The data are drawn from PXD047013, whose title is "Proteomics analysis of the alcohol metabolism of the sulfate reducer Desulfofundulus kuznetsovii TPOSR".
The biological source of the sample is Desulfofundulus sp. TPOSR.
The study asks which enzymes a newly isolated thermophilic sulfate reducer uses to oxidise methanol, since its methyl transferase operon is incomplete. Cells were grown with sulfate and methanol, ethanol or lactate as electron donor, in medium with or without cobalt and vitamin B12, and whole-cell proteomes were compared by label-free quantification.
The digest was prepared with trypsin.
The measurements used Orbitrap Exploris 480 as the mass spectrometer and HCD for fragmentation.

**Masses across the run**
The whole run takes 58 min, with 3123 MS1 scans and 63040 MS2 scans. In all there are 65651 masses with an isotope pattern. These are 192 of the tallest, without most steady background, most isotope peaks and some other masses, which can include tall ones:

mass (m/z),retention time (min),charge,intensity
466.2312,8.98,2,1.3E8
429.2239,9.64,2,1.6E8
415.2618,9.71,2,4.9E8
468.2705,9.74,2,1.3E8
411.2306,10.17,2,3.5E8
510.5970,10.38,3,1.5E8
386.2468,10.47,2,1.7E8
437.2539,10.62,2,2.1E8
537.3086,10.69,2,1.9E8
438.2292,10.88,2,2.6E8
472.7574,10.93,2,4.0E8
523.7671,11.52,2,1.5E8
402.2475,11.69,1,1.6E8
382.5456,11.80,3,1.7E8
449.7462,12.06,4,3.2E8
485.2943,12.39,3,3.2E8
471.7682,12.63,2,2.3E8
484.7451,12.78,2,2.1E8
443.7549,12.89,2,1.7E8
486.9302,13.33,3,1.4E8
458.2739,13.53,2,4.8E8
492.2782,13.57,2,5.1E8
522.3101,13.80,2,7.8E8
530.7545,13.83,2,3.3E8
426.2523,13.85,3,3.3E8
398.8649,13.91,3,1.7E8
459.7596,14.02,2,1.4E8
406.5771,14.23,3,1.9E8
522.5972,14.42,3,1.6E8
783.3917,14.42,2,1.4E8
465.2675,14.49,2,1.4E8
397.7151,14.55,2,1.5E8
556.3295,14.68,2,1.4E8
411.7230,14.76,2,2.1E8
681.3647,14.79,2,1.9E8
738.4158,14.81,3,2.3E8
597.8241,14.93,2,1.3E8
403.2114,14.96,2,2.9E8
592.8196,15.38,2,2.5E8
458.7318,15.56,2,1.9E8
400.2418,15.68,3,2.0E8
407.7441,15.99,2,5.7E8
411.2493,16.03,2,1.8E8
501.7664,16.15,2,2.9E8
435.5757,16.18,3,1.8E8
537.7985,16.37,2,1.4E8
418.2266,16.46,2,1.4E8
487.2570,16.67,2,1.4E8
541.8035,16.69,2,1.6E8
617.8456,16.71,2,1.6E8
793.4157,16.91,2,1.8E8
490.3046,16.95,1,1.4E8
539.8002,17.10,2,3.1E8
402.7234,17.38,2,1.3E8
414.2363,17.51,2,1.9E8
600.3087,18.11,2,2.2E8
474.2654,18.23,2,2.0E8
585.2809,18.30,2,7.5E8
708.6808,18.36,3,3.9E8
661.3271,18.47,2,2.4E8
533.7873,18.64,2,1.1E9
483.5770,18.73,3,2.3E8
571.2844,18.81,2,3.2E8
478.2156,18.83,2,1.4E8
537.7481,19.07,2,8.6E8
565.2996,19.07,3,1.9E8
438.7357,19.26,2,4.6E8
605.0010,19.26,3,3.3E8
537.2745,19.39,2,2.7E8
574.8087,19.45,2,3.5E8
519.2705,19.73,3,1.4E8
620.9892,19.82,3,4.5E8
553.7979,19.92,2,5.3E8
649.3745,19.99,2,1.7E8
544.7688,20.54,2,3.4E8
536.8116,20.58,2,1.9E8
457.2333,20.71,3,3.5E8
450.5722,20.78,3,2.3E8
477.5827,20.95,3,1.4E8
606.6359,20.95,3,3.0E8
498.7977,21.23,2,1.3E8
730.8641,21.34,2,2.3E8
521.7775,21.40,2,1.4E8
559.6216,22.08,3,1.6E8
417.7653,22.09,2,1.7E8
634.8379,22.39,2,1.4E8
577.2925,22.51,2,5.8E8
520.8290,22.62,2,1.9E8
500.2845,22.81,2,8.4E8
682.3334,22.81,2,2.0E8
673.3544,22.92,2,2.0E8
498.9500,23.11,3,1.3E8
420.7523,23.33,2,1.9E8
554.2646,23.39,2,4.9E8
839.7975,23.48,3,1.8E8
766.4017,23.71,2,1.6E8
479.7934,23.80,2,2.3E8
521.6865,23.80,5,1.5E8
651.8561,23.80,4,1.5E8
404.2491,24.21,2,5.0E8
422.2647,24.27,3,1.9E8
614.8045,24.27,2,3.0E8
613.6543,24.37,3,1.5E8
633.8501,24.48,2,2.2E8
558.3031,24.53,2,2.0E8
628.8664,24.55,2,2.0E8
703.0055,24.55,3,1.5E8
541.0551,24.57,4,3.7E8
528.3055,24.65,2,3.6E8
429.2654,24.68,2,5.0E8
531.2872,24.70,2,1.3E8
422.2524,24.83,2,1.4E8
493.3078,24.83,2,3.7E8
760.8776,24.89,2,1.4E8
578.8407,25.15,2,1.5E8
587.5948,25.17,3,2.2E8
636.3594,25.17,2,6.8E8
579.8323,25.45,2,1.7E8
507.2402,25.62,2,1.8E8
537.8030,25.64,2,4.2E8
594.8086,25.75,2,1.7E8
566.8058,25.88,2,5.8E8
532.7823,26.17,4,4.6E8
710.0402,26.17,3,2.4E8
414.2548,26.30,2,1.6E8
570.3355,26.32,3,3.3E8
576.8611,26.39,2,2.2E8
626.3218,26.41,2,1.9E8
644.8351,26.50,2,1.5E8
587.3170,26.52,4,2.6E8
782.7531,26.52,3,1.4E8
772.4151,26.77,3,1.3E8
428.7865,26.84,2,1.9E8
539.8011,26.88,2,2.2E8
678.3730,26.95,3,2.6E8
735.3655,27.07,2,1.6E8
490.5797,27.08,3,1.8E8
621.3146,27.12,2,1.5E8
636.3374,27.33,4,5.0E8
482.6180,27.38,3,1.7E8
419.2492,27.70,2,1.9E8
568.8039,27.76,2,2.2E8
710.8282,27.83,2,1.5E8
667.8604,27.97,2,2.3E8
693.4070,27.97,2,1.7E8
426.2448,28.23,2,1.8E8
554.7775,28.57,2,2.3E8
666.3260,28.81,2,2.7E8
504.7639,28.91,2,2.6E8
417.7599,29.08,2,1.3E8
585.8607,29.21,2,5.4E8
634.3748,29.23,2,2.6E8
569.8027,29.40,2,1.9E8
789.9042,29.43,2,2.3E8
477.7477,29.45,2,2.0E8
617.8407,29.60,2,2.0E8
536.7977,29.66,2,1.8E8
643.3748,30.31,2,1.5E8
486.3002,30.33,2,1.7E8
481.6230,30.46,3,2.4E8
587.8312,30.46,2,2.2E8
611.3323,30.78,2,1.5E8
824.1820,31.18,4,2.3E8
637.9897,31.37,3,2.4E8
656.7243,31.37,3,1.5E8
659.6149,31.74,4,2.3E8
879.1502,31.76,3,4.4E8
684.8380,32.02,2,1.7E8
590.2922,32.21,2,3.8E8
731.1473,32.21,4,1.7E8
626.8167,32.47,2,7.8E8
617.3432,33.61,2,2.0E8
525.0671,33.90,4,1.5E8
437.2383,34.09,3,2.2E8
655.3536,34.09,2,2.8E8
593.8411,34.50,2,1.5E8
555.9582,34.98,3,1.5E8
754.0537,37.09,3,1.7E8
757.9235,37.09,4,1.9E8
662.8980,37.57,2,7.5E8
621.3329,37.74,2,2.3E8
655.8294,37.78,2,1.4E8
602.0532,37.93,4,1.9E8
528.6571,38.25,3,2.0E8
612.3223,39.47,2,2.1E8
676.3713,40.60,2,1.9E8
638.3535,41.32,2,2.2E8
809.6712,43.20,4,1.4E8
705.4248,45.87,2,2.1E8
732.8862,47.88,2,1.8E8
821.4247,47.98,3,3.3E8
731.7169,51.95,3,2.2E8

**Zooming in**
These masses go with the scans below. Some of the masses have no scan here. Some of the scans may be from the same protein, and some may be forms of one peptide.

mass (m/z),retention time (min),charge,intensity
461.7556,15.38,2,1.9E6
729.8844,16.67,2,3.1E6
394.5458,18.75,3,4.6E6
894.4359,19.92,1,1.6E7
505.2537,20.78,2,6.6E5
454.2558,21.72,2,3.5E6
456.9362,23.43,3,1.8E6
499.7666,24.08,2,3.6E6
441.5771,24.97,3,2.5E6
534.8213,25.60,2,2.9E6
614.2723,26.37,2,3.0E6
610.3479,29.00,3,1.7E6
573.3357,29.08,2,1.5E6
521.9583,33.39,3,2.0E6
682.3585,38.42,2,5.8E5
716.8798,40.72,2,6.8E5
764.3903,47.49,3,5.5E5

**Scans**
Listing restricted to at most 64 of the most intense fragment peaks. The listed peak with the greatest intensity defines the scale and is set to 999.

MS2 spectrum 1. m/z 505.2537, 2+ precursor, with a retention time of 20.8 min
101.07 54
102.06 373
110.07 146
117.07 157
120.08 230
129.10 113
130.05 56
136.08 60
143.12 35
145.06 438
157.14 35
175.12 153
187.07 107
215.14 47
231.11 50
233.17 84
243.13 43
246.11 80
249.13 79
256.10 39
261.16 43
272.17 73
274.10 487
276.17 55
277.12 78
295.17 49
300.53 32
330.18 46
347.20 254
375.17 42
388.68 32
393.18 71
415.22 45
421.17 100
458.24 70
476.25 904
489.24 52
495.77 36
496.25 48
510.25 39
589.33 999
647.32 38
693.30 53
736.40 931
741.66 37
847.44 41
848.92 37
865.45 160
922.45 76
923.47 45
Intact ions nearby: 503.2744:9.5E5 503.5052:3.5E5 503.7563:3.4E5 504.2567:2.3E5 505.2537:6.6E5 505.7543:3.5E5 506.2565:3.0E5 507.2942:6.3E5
Match: SGEFLEATR (0.99)
Source protein: Zinc-ribbon domain-containing protein (SAMN02745219_02949, A0A1M6KQS1, Desulfofundulus thermosubterraneus)
Interpreted peaks: y1 = 175.12 | y2 = 276.17 | y3 = 347.20 | y4 = 476.25 | y5 = 589.33 | y5 2+ = 295.17 | y6 = 736.40 | y7 = 865.45 | b2 = 145.06 | b3 = 274.10 | b4 = 421.17 | y4-H2O = 458.24 | y7-H2O = 847.44 | b3-H2O = 256.10 | a2 = 117.07 | a3 = 246.11 | a4 = 393.18 | precursor-H2O 2+ = 496.25 | GE internal = 187.07 | LE-CO internal = 215.14 | FL-CO internal = 233.17 | LE internal = 243.13 | EF-CO internal = 249.13 | FL internal = 261.16 | EF internal = 277.12 | LEAT internal = 415.22 | imm(E) = 102.06 | imm(F) = 120.08

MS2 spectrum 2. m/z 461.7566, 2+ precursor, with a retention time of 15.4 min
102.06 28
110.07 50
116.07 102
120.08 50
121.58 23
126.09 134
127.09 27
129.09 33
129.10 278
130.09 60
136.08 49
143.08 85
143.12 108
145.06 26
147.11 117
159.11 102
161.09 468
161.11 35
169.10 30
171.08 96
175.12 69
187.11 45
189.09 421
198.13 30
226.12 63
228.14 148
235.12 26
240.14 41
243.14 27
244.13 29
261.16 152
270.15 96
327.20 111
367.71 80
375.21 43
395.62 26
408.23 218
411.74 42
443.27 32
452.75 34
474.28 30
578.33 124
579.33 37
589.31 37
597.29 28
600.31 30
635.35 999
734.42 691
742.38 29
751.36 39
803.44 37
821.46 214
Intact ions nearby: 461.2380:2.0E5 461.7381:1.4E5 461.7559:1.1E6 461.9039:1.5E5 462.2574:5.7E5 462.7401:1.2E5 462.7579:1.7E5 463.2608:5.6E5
Match: TSVGK[Acetyl]FNK (0.99)
Source protein: Long-chain-fatty-acid--CoA ligase (GFC01_02135, A0A6N7IP42, Desulfofundulus thermobenzoicus)
Interpreted peaks: y1 = 147.11 | y2 = 261.16 | y3 = 408.23 | y4 = 578.33 | y5 = 635.35 | y6 = 734.42 | y6 2+ = 367.71 | y7 = 821.46 | b2 = 189.09 | y1-H2O = 129.10 | y1-NH3 = 130.09 | y2-H2O = 243.14 | y2-NH3 = 244.13 | y7-H2O = 803.44 | b2-H2O = 171.08 | b3-H2O = 270.15 | a2 = 161.09 | precursor-H2O 2+ = 452.75 | SV-CO internal = 159.11 | SV-H2O internal = 169.10 | SV internal = 187.11 | GK[Acetyl] internal = 228.14 | VGK[Acetyl] internal = 327.20 | GK[Acetyl]F internal = 375.21 | VGK[Acetyl]F internal = 474.28 | imm(F) = 120.08 | imm(K(ac)-NH3) = 126.09 | imm(K(ac)) = 143.12

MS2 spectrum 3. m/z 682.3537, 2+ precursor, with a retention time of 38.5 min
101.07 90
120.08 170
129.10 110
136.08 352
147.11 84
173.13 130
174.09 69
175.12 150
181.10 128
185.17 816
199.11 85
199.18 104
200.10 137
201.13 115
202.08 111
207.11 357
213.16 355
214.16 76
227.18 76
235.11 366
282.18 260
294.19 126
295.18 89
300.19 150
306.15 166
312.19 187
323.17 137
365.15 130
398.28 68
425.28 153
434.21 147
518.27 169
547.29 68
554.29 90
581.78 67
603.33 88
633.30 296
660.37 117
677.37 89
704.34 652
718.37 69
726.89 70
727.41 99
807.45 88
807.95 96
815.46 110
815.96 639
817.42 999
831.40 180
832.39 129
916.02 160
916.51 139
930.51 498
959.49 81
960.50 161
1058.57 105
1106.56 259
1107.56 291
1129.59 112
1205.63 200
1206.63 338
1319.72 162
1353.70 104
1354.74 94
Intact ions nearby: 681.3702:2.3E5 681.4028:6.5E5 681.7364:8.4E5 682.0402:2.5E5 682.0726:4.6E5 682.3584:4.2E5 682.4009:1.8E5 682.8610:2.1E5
Match: SFAQILADATNGR (0.99)
Source protein: DNA helicase HerA, contains HAS-barrel and ATPase domains (SAMN02745219_03189, A0A1M6LMF1, Desulfofundulus thermosubterraneus)
Interpreted peaks: y1 = 175.12 | y5 = 518.27 | y6 = 633.30 | y7 = 704.34 | y8 = 817.42 | y9 = 930.51 | y10 = 1058.57 | y11 = 1129.59 | b2 = 235.11 | b3 = 306.15 | b4 = 434.21 | b5 = 547.29 | b6 = 660.37 | a2 = 207.11 | imm(Q) = 101.07 | imm(F) = 120.08

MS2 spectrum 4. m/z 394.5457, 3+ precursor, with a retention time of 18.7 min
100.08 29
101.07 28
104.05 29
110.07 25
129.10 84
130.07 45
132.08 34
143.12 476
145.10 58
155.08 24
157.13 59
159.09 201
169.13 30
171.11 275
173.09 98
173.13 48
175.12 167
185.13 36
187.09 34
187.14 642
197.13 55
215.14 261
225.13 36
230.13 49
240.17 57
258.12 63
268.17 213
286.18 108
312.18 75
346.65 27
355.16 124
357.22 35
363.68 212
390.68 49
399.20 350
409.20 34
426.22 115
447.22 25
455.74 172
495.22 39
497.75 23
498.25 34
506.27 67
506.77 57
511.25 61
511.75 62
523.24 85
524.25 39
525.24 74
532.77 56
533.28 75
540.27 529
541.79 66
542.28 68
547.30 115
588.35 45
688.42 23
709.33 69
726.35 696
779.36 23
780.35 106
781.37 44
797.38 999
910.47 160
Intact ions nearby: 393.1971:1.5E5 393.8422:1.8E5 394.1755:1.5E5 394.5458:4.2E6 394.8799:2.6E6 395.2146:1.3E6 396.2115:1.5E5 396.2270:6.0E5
Match: VATLAWNNHR (0.99)
Source protein: Long-chain-fatty-acid--CoA ligase (GFC01_02135, A0A6N7IP42, Desulfofundulus thermobenzoicus)
Interpreted peaks: y1 = 175.12 | y2 = 312.18 | y3 = 426.22 | y4 = 540.27 | y5 = 726.35 | y5 2+ = 363.68 | y6 = 797.38 | y6 2+ = 399.20 | y7 = 910.47 | y7 2+ = 455.74 | y9 2+ = 541.79 | b2 = 171.11 | y3-NH3 = 409.20 | y4-NH3 = 523.24 | y5-NH3 = 709.33 | y5-NH3 2+ = 355.16 | y6-NH3 = 780.35 | y6-NH3 2+ = 390.68 | y7-NH3 2+ = 447.22 | y9-H2O 2+ = 532.77 | a2 = 143.12 | AT-CO internal = 145.10 | AT-H2O internal = 155.08 | LA-CO internal = 157.13 | AT internal = 173.09 | LA internal = 185.13 | TL-CO internal = 187.14 | TL-H2O internal = 197.13 | TL internal = 215.14 | AW-CO internal = 230.13 | AW internal = 258.12 | ATL-H2O internal = 268.17 | ATL internal = 286.18 | ATLA internal = 357.22 | imm(H) = 110.07 | imm(W) = 159.09 | y9-H2O 2+ isotope = 533.28

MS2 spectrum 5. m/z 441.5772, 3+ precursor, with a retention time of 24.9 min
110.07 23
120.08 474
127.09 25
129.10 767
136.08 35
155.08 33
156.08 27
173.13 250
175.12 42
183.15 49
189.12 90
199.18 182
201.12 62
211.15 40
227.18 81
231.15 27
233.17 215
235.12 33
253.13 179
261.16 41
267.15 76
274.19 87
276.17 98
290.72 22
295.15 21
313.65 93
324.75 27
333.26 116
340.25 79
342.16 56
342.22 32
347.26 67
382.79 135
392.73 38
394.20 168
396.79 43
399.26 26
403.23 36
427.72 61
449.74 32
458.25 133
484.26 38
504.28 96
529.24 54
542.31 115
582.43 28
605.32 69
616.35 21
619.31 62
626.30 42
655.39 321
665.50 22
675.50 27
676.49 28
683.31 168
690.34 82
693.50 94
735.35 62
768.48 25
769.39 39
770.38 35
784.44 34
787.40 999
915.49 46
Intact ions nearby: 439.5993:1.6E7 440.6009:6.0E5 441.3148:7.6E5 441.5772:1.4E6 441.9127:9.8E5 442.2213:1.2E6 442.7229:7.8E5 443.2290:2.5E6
Match: LFFKPADTEVR (0.99)
Source protein: DNA helicase HerA, contains HAS-barrel and ATPase domains (SAMN02745219_03189, A0A1M6LMF1, Desulfofundulus thermosubterraneus)
Interpreted peaks: y1 = 175.12 | y2 = 274.19 | y3 = 403.23 | y4 = 504.28 | y5 = 619.31 | y6 = 690.34 | y7 = 787.40 | y7 2+ = 394.20 | y8 = 915.49 | y8 2+ = 458.25 | y10 2+ = 605.32 | b2 = 261.16 | y7-H2O = 769.39 | y7-NH3 = 770.38 | y8-NH3 2+ = 449.74 | b5-NH3 = 616.35 | a2 = 233.17 | FF-CO internal = 267.15 | FK internal = 276.17 | FF internal = 295.15 | imm(F) = 120.08

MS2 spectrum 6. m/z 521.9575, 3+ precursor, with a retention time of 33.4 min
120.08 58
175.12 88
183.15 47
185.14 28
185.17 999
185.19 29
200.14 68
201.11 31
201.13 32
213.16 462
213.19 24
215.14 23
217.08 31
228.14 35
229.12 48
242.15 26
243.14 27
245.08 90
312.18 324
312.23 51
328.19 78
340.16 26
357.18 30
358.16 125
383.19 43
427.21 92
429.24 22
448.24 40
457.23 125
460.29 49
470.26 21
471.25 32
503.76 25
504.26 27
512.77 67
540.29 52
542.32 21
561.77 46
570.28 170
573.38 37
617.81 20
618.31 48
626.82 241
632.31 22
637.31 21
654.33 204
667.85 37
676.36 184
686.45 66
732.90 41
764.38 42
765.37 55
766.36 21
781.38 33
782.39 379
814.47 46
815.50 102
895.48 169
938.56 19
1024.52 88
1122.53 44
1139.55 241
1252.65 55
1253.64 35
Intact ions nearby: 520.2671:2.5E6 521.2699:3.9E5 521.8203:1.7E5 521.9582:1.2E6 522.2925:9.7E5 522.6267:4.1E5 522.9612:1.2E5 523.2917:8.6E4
Match: VIVLDEIQNLDHR (0.99)
Source protein: DNA helicase HerA, contains HAS-barrel and ATPase domains (SAMN02745219_03189, A0A1M6LMF1, Desulfofundulus thermosubterraneus)
Interpreted peaks: y1 = 175.12 | y2 = 312.18 | y3 = 427.21 | y4 = 540.29 | y5 = 654.33 | y6 = 782.39 | y7 = 895.48 | y7 2+ = 448.24 | y8 = 1024.52 | y8 2+ = 512.77 | y9 = 1139.55 | y9 2+ = 570.28 | y10 2+ = 626.82 | y11 2+ = 676.36 | y12 2+ = 732.90 | b2 = 213.16 | b3 = 312.23 | y5-NH3 = 637.31 | y6-H2O = 764.38 | y6-NH3 = 765.37 | y6-NH3 2+ = 383.19 | y8-H2O 2+ = 503.76 | y8-NH3 2+ = 504.26 | y9-NH3 = 1122.53 | y9-NH3 2+ = 561.77 | y10-H2O 2+ = 617.81 | y10-NH3 2+ = 618.31 | a2 = 185.17 | NL-CO internal = 200.14 | LD-CO internal = 201.13 | EI-CO internal = 215.14 | DE-CO internal = 217.08 | NL internal = 228.14 | LD internal = 229.12 | IQ internal = 242.15 | EI internal = 243.14 | DE internal = 245.08 | VLD internal = 328.19 | LDE internal = 358.16 | VLDE internal = 457.23 | LDEI internal = 471.25

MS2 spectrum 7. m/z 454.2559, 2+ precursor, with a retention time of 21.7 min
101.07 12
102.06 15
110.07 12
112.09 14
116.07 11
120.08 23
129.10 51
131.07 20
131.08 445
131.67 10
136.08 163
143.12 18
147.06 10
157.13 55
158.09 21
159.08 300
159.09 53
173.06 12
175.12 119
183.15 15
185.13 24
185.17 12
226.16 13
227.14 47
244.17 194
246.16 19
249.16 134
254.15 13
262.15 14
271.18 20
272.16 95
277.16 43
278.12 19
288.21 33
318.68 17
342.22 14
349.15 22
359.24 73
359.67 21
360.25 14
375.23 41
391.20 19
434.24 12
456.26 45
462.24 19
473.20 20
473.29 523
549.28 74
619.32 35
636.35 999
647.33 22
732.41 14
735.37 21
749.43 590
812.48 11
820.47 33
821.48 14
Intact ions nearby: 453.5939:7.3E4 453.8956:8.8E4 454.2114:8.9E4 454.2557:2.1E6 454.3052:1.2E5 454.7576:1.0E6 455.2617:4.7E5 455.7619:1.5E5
Match: SALYNAIR (0.99)
Source protein: DNA helicase HerA, contains HAS-barrel and ATPase domains (SAMN02745219_03189, A0A1M6LMF1, Desulfofundulus thermosubterraneus)
Interpreted peaks: y1 = 175.12 | y2 = 288.21 | y3 = 359.24 | y4 = 473.29 | y5 = 636.35 | y5 2+ = 318.68 | y6 = 749.43 | y7 = 820.47 | b2 = 159.08 | b3 = 272.16 | y1-NH3 = 158.09 | y2-NH3 = 271.18 | y3-NH3 = 342.22 | y4-NH3 = 456.26 | y5-NH3 = 619.32 | y6-NH3 = 732.41 | b3-H2O = 254.15 | a2 = 131.08 | a3 = 244.17 | AL-CO internal = 157.13 | AL internal = 185.13 | LY-CO internal = 249.16 | LY internal = 277.16 | YN internal = 278.12 | LYN internal = 391.20 | ALYN internal = 462.24 | imm(R-NH3) = 112.09 | imm(Y) = 136.08

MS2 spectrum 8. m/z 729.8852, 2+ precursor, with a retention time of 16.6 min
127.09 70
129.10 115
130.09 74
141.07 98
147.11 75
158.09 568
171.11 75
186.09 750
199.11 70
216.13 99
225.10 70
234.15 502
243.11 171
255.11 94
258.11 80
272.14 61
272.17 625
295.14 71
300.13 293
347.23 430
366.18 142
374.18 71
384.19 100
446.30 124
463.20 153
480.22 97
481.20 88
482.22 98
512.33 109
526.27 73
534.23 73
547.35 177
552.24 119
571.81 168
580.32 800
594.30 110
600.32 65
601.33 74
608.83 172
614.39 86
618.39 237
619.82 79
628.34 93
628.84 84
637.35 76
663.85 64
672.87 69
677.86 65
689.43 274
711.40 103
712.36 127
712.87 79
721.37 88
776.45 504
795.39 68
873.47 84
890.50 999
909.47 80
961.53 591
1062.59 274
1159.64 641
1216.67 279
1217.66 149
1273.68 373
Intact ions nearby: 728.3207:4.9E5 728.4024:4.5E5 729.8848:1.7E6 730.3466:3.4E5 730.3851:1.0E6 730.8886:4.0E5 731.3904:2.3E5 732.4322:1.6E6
Match: NAGGPTANSAATVISK (0.99)
Source protein: DNA helicase HerA, contains HAS-barrel and ATPase domains (SAMN02745219_03189, A0A1M6LMF1, Desulfofundulus thermosubterraneus)
Interpreted peaks: y1 = 147.11 | y2 = 234.15 | y3 = 347.23 | y4 = 446.30 | y5 = 547.35 | y6 = 618.39 | y7 = 689.43 | y8 = 776.45 | y9 = 890.50 | y10 = 961.53 | y11 = 1062.59 | y12 = 1159.64 | y12 2+ = 580.32 | y13 = 1216.67 | y13 2+ = 608.83 | y14 = 1273.68 | y14 2+ = 637.35 | y15 2+ = 672.87 | b2 = 186.09 | b3 = 243.11 | b4 = 300.13 | y1-H2O = 129.10 | y1-NH3 = 130.09 | y2-H2O = 216.13 | y9-NH3 = 873.47 | y12-NH3 2+ = 571.81 | y13-NH3 2+ = 600.32 | y14-H2O 2+ = 628.34 | y14-NH3 2+ = 628.84 | y15-H2O 2+ = 663.85 | b3-H2O = 225.10 | b6-H2O = 480.22 | b6-NH3 = 481.20 | b7-NH3 = 552.24 | a2 = 158.09 | a4 = 272.14 | precursor-NH3 2+ = 721.37 | PT-CO internal = 171.11 | PT internal = 199.11 | PTAN internal = 384.19

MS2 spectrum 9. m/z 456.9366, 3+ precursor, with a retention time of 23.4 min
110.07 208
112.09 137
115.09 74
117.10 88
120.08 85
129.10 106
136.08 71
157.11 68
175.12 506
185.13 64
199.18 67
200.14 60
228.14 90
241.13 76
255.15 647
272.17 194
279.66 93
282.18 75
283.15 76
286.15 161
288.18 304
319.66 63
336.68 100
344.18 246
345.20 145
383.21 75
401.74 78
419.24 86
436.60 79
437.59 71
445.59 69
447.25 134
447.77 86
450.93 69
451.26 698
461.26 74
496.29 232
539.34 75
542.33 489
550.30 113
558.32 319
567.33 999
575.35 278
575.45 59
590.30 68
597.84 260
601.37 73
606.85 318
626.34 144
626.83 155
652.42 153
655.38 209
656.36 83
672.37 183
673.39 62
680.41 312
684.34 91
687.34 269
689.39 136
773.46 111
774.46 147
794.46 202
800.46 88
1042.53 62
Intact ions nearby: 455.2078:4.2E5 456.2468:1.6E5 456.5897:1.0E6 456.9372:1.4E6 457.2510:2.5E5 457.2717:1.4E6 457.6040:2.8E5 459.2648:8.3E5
Match: REPLAINPFRR (0.99)
Source protein: DNA helicase HerA, contains HAS-barrel and ATPase domains (SAMN02745219_03189, A0A1M6LMF1, Desulfofundulus thermosubterraneus)
Interpreted peaks: y1 = 175.12 | y4 = 575.35 | y4 2+ = 288.18 | y5 = 689.39 | y5 2+ = 345.20 | y6 2+ = 401.74 | y9 2+ = 542.33 | y10 2+ = 606.85 | b2 = 286.15 | b3 = 383.21 | b4 = 496.29 | b5 = 567.33 | b6 = 680.41 | b7 = 794.46 | b10 2+ = 597.84 | y1-H2O = 157.11 | y3-NH3 = 461.26 | y4-NH3 = 558.32 | y4-NH3 2+ = 279.66 | y5-NH3 2+ = 336.68 | b5-NH3 = 550.30 | a5 = 539.34 | a6 = 652.42 | precursor-H2O 3+ = 450.93 | precursor-NH3 3+ = 451.26 | LA internal = 185.13 | IN-CO internal = 200.14 | IN internal = 228.14 | PLA internal = 282.18 | imm(R-NH3) = 112.09 | imm(F) = 120.08

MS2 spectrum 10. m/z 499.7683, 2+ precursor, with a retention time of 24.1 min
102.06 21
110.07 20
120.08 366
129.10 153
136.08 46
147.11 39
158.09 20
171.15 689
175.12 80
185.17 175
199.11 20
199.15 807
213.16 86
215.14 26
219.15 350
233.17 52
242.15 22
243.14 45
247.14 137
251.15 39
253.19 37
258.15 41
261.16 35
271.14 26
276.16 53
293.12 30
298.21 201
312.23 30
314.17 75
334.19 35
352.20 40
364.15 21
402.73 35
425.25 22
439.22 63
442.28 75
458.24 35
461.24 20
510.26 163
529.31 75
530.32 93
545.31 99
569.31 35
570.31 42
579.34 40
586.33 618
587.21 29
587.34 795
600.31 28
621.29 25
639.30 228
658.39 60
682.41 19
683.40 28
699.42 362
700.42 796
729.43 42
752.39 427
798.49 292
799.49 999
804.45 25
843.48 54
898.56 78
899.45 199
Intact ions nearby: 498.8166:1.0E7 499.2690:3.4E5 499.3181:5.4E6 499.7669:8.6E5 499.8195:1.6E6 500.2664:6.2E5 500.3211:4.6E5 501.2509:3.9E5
Match: VFIEAYEK (0.99)
Source protein: Long-chain-fatty-acid--CoA ligase (GFC01_02135, A0A6N7IP42, Desulfofundulus thermobenzoicus)
Interpreted peaks: y1 = 147.11 | y2 = 276.16 | y3 = 439.22 | y4 = 510.26 | y5 = 639.30 | y6 = 752.39 | y7 = 899.45 | b2 = 247.14 | y1-H2O = 129.10 | y2-H2O = 258.15 | y5-H2O = 621.29 | a2 = 219.15 | IEA internal = 314.17 | EAY internal = 364.15 | FIEA internal = 461.24 | imm(E) = 102.06 | imm(F) = 120.08 | imm(Y) = 136.08
Probable co-eluting peptide: VVVLGSGPIR (2+), giving y1 = 175.12 | b2 = 199.15 | b3 = 298.21 | y4 = 442.28 | y5 = 529.31 | y6 = 586.33 | y7 = 699.42 | y8 = 798.49

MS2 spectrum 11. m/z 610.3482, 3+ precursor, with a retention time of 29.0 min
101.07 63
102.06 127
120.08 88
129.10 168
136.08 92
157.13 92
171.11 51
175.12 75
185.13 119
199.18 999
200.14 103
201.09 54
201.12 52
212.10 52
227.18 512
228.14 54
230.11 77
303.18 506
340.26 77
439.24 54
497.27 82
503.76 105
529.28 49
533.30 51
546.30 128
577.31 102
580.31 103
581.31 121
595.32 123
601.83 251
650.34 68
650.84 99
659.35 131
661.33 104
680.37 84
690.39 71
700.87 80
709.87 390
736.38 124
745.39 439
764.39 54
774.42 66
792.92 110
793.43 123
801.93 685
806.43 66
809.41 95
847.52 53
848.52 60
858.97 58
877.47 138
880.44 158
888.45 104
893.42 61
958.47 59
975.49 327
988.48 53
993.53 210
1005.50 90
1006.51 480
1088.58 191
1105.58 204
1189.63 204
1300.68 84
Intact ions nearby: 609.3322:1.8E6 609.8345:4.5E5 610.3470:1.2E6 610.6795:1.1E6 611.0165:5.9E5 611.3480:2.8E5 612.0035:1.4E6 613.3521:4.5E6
Match: LILATQTLSNLDKDQR (0.99)
Source protein: DNA helicase HerA, contains HAS-barrel and ATPase domains (SAMN02745219_03189, A0A1M6LMF1, Desulfofundulus thermosubterraneus)
Interpreted peaks: y1 = 175.12 | y2 = 303.18 | y4 = 546.30 | y5 = 661.33 | y6 = 774.42 | y7 = 888.45 | y8 = 975.49 | y9 = 1088.58 | y10 = 1189.63 | y10 2+ = 595.32 | y11 2+ = 659.35 | y12 2+ = 709.87 | y13 2+ = 745.39 | y14 2+ = 801.93 | b2 = 227.18 | b3 = 340.26 | y8-NH3 = 958.47 | y11-H2O 2+ = 650.34 | y11-NH3 2+ = 650.84 | y12-H2O 2+ = 700.87 | y13-H2O 2+ = 736.38 | y14-H2O 2+ = 792.92 | y14-NH3 2+ = 793.43 | a2 = 199.18 | LA-CO internal = 157.13 | LA internal = 185.13 | NL-CO internal = 200.14 | LS internal = 201.12 | TQ-H2O internal = 212.10 | NL internal = 228.14 | TQ internal = 230.11 | imm(Q) = 101.07

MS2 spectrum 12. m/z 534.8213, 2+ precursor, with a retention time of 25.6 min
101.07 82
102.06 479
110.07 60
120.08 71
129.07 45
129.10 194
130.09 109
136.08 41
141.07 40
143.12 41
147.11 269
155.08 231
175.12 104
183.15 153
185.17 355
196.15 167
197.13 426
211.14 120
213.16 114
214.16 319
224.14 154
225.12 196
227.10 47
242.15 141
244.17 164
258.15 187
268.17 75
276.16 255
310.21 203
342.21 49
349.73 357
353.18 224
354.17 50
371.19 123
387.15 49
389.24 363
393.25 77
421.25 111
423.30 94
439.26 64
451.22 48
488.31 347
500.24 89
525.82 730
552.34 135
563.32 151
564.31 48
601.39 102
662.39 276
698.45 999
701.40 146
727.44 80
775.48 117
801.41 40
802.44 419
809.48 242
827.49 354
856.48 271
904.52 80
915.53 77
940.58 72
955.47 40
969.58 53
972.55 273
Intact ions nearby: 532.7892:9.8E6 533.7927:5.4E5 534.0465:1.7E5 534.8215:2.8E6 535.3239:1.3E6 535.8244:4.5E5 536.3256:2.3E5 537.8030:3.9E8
Match: QLEPIVIEK (0.99)
Source protein: DNA helicase HerA, contains HAS-barrel and ATPase domains (SAMN02745219_03189, A0A1M6LMF1, Desulfofundulus thermosubterraneus)
Interpreted peaks: y1 = 147.11 | y2 = 276.16 | y3 = 389.24 | y4 = 488.31 | y5 = 601.39 | y6 = 698.45 | y6 2+ = 349.73 | y7 = 827.49 | y8 = 940.58 | b2 = 242.15 | b3 = 371.19 | y1-H2O = 129.10 | y1-NH3 = 130.09 | y2-H2O = 258.15 | y7-H2O = 809.48 | b2-H2O = 224.14 | b2-NH3 = 225.12 | b3-H2O = 353.18 | b3-NH3 = 354.17 | b4-NH3 = 451.22 | b5-H2O = 563.32 | b6-H2O = 662.39 | b7-H2O = 775.48 | b8-H2O = 904.52 | a1 = 101.07 | a2 = 214.16 | precursor-H2O 2+ = 525.82 | PI-CO internal = 183.15 | IV-CO internal = 185.17 | PI internal = 211.14 | IV internal = 213.16 | EP internal = 227.10 | PIV internal = 310.21 | VIE internal = 342.21 | PIVI internal = 423.30 | EPIV internal = 439.26 | PIVIE internal = 552.34 | imm(E) = 102.06

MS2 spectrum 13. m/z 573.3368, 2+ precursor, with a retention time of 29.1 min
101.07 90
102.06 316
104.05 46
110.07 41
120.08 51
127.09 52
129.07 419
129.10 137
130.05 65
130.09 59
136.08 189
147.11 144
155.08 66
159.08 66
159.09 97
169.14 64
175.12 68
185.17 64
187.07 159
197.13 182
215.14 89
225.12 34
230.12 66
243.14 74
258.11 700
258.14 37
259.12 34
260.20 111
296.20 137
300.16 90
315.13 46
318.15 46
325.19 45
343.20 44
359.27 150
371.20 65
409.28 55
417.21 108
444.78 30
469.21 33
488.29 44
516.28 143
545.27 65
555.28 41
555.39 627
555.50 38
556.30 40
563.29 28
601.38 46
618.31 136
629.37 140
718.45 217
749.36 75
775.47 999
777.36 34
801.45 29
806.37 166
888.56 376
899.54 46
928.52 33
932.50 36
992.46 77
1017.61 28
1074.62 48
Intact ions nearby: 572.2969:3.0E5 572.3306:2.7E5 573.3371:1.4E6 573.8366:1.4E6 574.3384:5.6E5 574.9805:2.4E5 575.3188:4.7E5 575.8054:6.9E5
Match: AGELGYPVVLK (0.99)
Source protein: Acetyl-CoA synthetase (ADP-forming) (SAMN02745219_02324, A0A1M6IHI6, Desulfofundulus thermosubterraneus)
Interpreted peaks: y1 = 147.11 | y2 = 260.20 | y3 = 359.27 | y5 = 555.39 | y6 = 718.45 | y7 = 775.47 | y8 = 888.56 | y8 2+ = 444.78 | y9 = 1017.61 | y10 = 1074.62 | b2 = 129.07 | b3 = 258.11 | b4 = 371.20 | y1-H2O = 129.10 | y1-NH3 = 130.09 | a2 = 101.07 | a3 = 230.12 | a4 = 343.20 | GE-CO internal = 159.08 | PV-CO internal = 169.14 | GE internal = 187.07 | PV internal = 197.13 | EL-CO internal = 215.14 | EL-H2O internal = 225.12 | EL internal = 243.14 | PVV internal = 296.20 | GEL internal = 300.16 | GYP internal = 318.15 | PVVL internal = 409.28 | GYPV internal = 417.21 | imm(E) = 102.06 | imm(Y) = 136.08

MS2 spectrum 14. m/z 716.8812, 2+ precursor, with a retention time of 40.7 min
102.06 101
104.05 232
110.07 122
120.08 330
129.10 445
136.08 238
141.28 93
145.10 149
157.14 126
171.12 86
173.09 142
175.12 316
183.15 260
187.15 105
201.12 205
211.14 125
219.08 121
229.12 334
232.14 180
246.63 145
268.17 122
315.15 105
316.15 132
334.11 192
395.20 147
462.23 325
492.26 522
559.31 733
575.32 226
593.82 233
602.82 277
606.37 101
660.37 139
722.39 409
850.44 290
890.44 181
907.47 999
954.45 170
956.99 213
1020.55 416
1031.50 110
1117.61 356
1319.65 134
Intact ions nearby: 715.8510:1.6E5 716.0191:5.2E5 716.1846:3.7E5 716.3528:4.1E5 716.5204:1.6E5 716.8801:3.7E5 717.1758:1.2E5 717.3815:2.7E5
Match: LDSPLGQFLTEGR (0.99)
Source protein: DNA helicase HerA, contains HAS-barrel and ATPase domains (SAMN02745219_03189, A0A1M6LMF1, Desulfofundulus thermosubterraneus)
Interpreted peaks: y1 = 175.12 | y2 = 232.14 | y4 = 462.23 | y5 = 575.32 | y6 = 722.39 | y7 = 850.44 | y8 = 907.47 | y9 = 1020.55 | y10 = 1117.61 | y10 2+ = 559.31 | y11 2+ = 602.82 | y12 = 1319.65 | b2 = 229.12 | b3 = 316.15 | y8-NH3 = 890.44 | y11-H2O 2+ = 593.82 | a2 = 201.12 | PL-CO internal = 183.15 | PL internal = 211.14 | imm(E) = 102.06 | imm(F) = 120.08

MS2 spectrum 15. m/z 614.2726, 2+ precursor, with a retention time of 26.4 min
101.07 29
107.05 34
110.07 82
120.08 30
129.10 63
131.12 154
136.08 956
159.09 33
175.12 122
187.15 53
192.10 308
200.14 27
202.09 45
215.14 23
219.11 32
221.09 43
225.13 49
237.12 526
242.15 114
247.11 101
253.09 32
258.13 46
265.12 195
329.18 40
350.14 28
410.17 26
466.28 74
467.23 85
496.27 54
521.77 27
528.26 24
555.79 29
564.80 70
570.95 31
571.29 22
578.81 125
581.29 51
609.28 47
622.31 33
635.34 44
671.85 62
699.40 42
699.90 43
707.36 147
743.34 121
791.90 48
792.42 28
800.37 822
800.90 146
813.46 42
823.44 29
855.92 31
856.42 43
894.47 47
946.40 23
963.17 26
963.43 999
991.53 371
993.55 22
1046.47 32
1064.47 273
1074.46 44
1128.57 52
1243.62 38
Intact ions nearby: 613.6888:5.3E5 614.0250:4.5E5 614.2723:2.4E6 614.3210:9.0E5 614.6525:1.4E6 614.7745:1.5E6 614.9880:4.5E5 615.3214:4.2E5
Match: YTYGEFYER (0.99)
Source protein: Long-chain-fatty-acid--CoA ligase (GFC01_02135, A0A6N7IP42, Desulfofundulus thermobenzoicus)
Interpreted peaks: y1 = 175.12 | y3 = 467.23 | y5 = 743.34 | y6 = 800.37 | y7 = 963.43 | y8 = 1064.47 | b2 = 265.12 | y7-NH3 = 946.40 | y8-H2O = 1046.47 | b2-H2O = 247.11 | b3-H2O = 410.17 | a2 = 237.12 | YG internal = 221.09 | YGE internal = 350.14 | imm(F) = 120.08 | imm(Y) = 136.08

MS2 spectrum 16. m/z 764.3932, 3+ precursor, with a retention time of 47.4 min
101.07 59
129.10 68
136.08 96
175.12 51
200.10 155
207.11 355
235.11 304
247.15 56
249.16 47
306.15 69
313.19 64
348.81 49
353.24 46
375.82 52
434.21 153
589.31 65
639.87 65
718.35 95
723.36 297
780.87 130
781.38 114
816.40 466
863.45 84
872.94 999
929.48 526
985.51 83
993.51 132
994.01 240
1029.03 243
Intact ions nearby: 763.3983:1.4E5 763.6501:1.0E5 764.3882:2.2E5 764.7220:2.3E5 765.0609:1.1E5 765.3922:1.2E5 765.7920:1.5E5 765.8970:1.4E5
Against scan 3, the neutral mass is about 927.46 Da heavier. Recurring here: scan 3's b2, b3, b4 and y1.
Match: SFAQILADATNGRIDEWVER (0.99)
Source protein: DNA helicase HerA, contains HAS-barrel and ATPase domains (SAMN02745219_03189, A0A1M6LMF1, Desulfofundulus thermosubterraneus)
Interpreted peaks: y1 = 175.12 | y4 = 589.31 | y5 = 718.35 | y12 2+ = 723.36 | y13 2+ = 780.87 | y14 2+ = 816.40 | y15 2+ = 872.94 | y16 2+ = 929.48 | y17 2+ = 993.51 | y18 2+ = 1029.03 | b2 = 235.11 | b3 = 306.15 | b4 = 434.21 | a2 = 207.11 | AQ internal = 200.10 | AQI internal = 313.19 | imm(Q) = 101.07 | y17 2+ isotope = 994.01

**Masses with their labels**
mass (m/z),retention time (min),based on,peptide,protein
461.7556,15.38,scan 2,TSVGK[Acetyl]FNK,Long-chain-fatty-acid--CoA ligase (A0A6N7IP42)
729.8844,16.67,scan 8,NAGGPTANSAATVISK,"DNA helicase HerA, contains HAS-barrel and ATPase domains (A0A1M6LMF1)"
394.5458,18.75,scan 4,VATLAWNNHR,Long-chain-fatty-acid--CoA ligase (A0A6N7IP42)
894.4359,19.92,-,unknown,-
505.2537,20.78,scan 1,SGEFLEATR,Zinc-ribbon domain-containing protein (A0A1M6KQS1)
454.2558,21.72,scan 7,SALYNAIR,"DNA helicase HerA, contains HAS-barrel and ATPase domains (A0A1M6LMF1)"
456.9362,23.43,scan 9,REPLAINPFRR,"DNA helicase HerA, contains HAS-barrel and ATPase domains (A0A1M6LMF1)"
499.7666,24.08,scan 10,VFIEAYEK,Long-chain-fatty-acid--CoA ligase (A0A6N7IP42)
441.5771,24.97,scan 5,LFFKPADTEVR,"DNA helicase HerA, contains HAS-barrel and ATPase domains (A0A1M6LMF1)"
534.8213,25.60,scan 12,QLEPIVIEK,"DNA helicase HerA, contains HAS-barrel and ATPase domains (A0A1M6LMF1)"
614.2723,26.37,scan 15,YTYGEFYER,Long-chain-fatty-acid--CoA ligase (A0A6N7IP42)
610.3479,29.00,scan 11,LILATQTLSNLDKDQR,"DNA helicase HerA, contains HAS-barrel and ATPase domains (A0A1M6LMF1)"
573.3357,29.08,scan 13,AGELGYPVVLK,Acetyl-CoA synthetase (ADP-forming) (A0A1M6IHI6)
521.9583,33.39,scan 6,VIVLDEIQNLDHR,"DNA helicase HerA, contains HAS-barrel and ATPase domains (A0A1M6LMF1)"
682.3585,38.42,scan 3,SFAQILADATNGR,"DNA helicase HerA, contains HAS-barrel and ATPase domains (A0A1M6LMF1)"
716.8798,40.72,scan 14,LDSPLGQFLTEGR,"DNA helicase HerA, contains HAS-barrel and ATPase domains (A0A1M6LMF1)"
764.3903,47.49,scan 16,SFAQILADATNGRIDEWVER,"DNA helicase HerA, contains HAS-barrel and ATPase domains (A0A1M6LMF1)"

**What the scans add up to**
- Scans 2, 4, 10 and 15: 4 peptides of Long-chain-fatty-acid--CoA ligase (GFC01_02135, A0A6N7IP42, Desulfofundulus thermobenzoicus). These scans cover residues 35-43, 62-71, 305-312 and 519-526 of its 539 residues.
- Scans 3, 5, 6, 7, 8, 9, 11, 12, 14 and 16: 10 peptides of DNA helicase HerA, contains HAS-barrel and ATPase domains (SAMN02745219_03189, A0A1M6LMF1, Desulfofundulus thermosubterraneus). These scans cover residues 85-93, 103-113, 150-157, 181-196, 264-289, 295-310 and 320-350 of its 390 residues.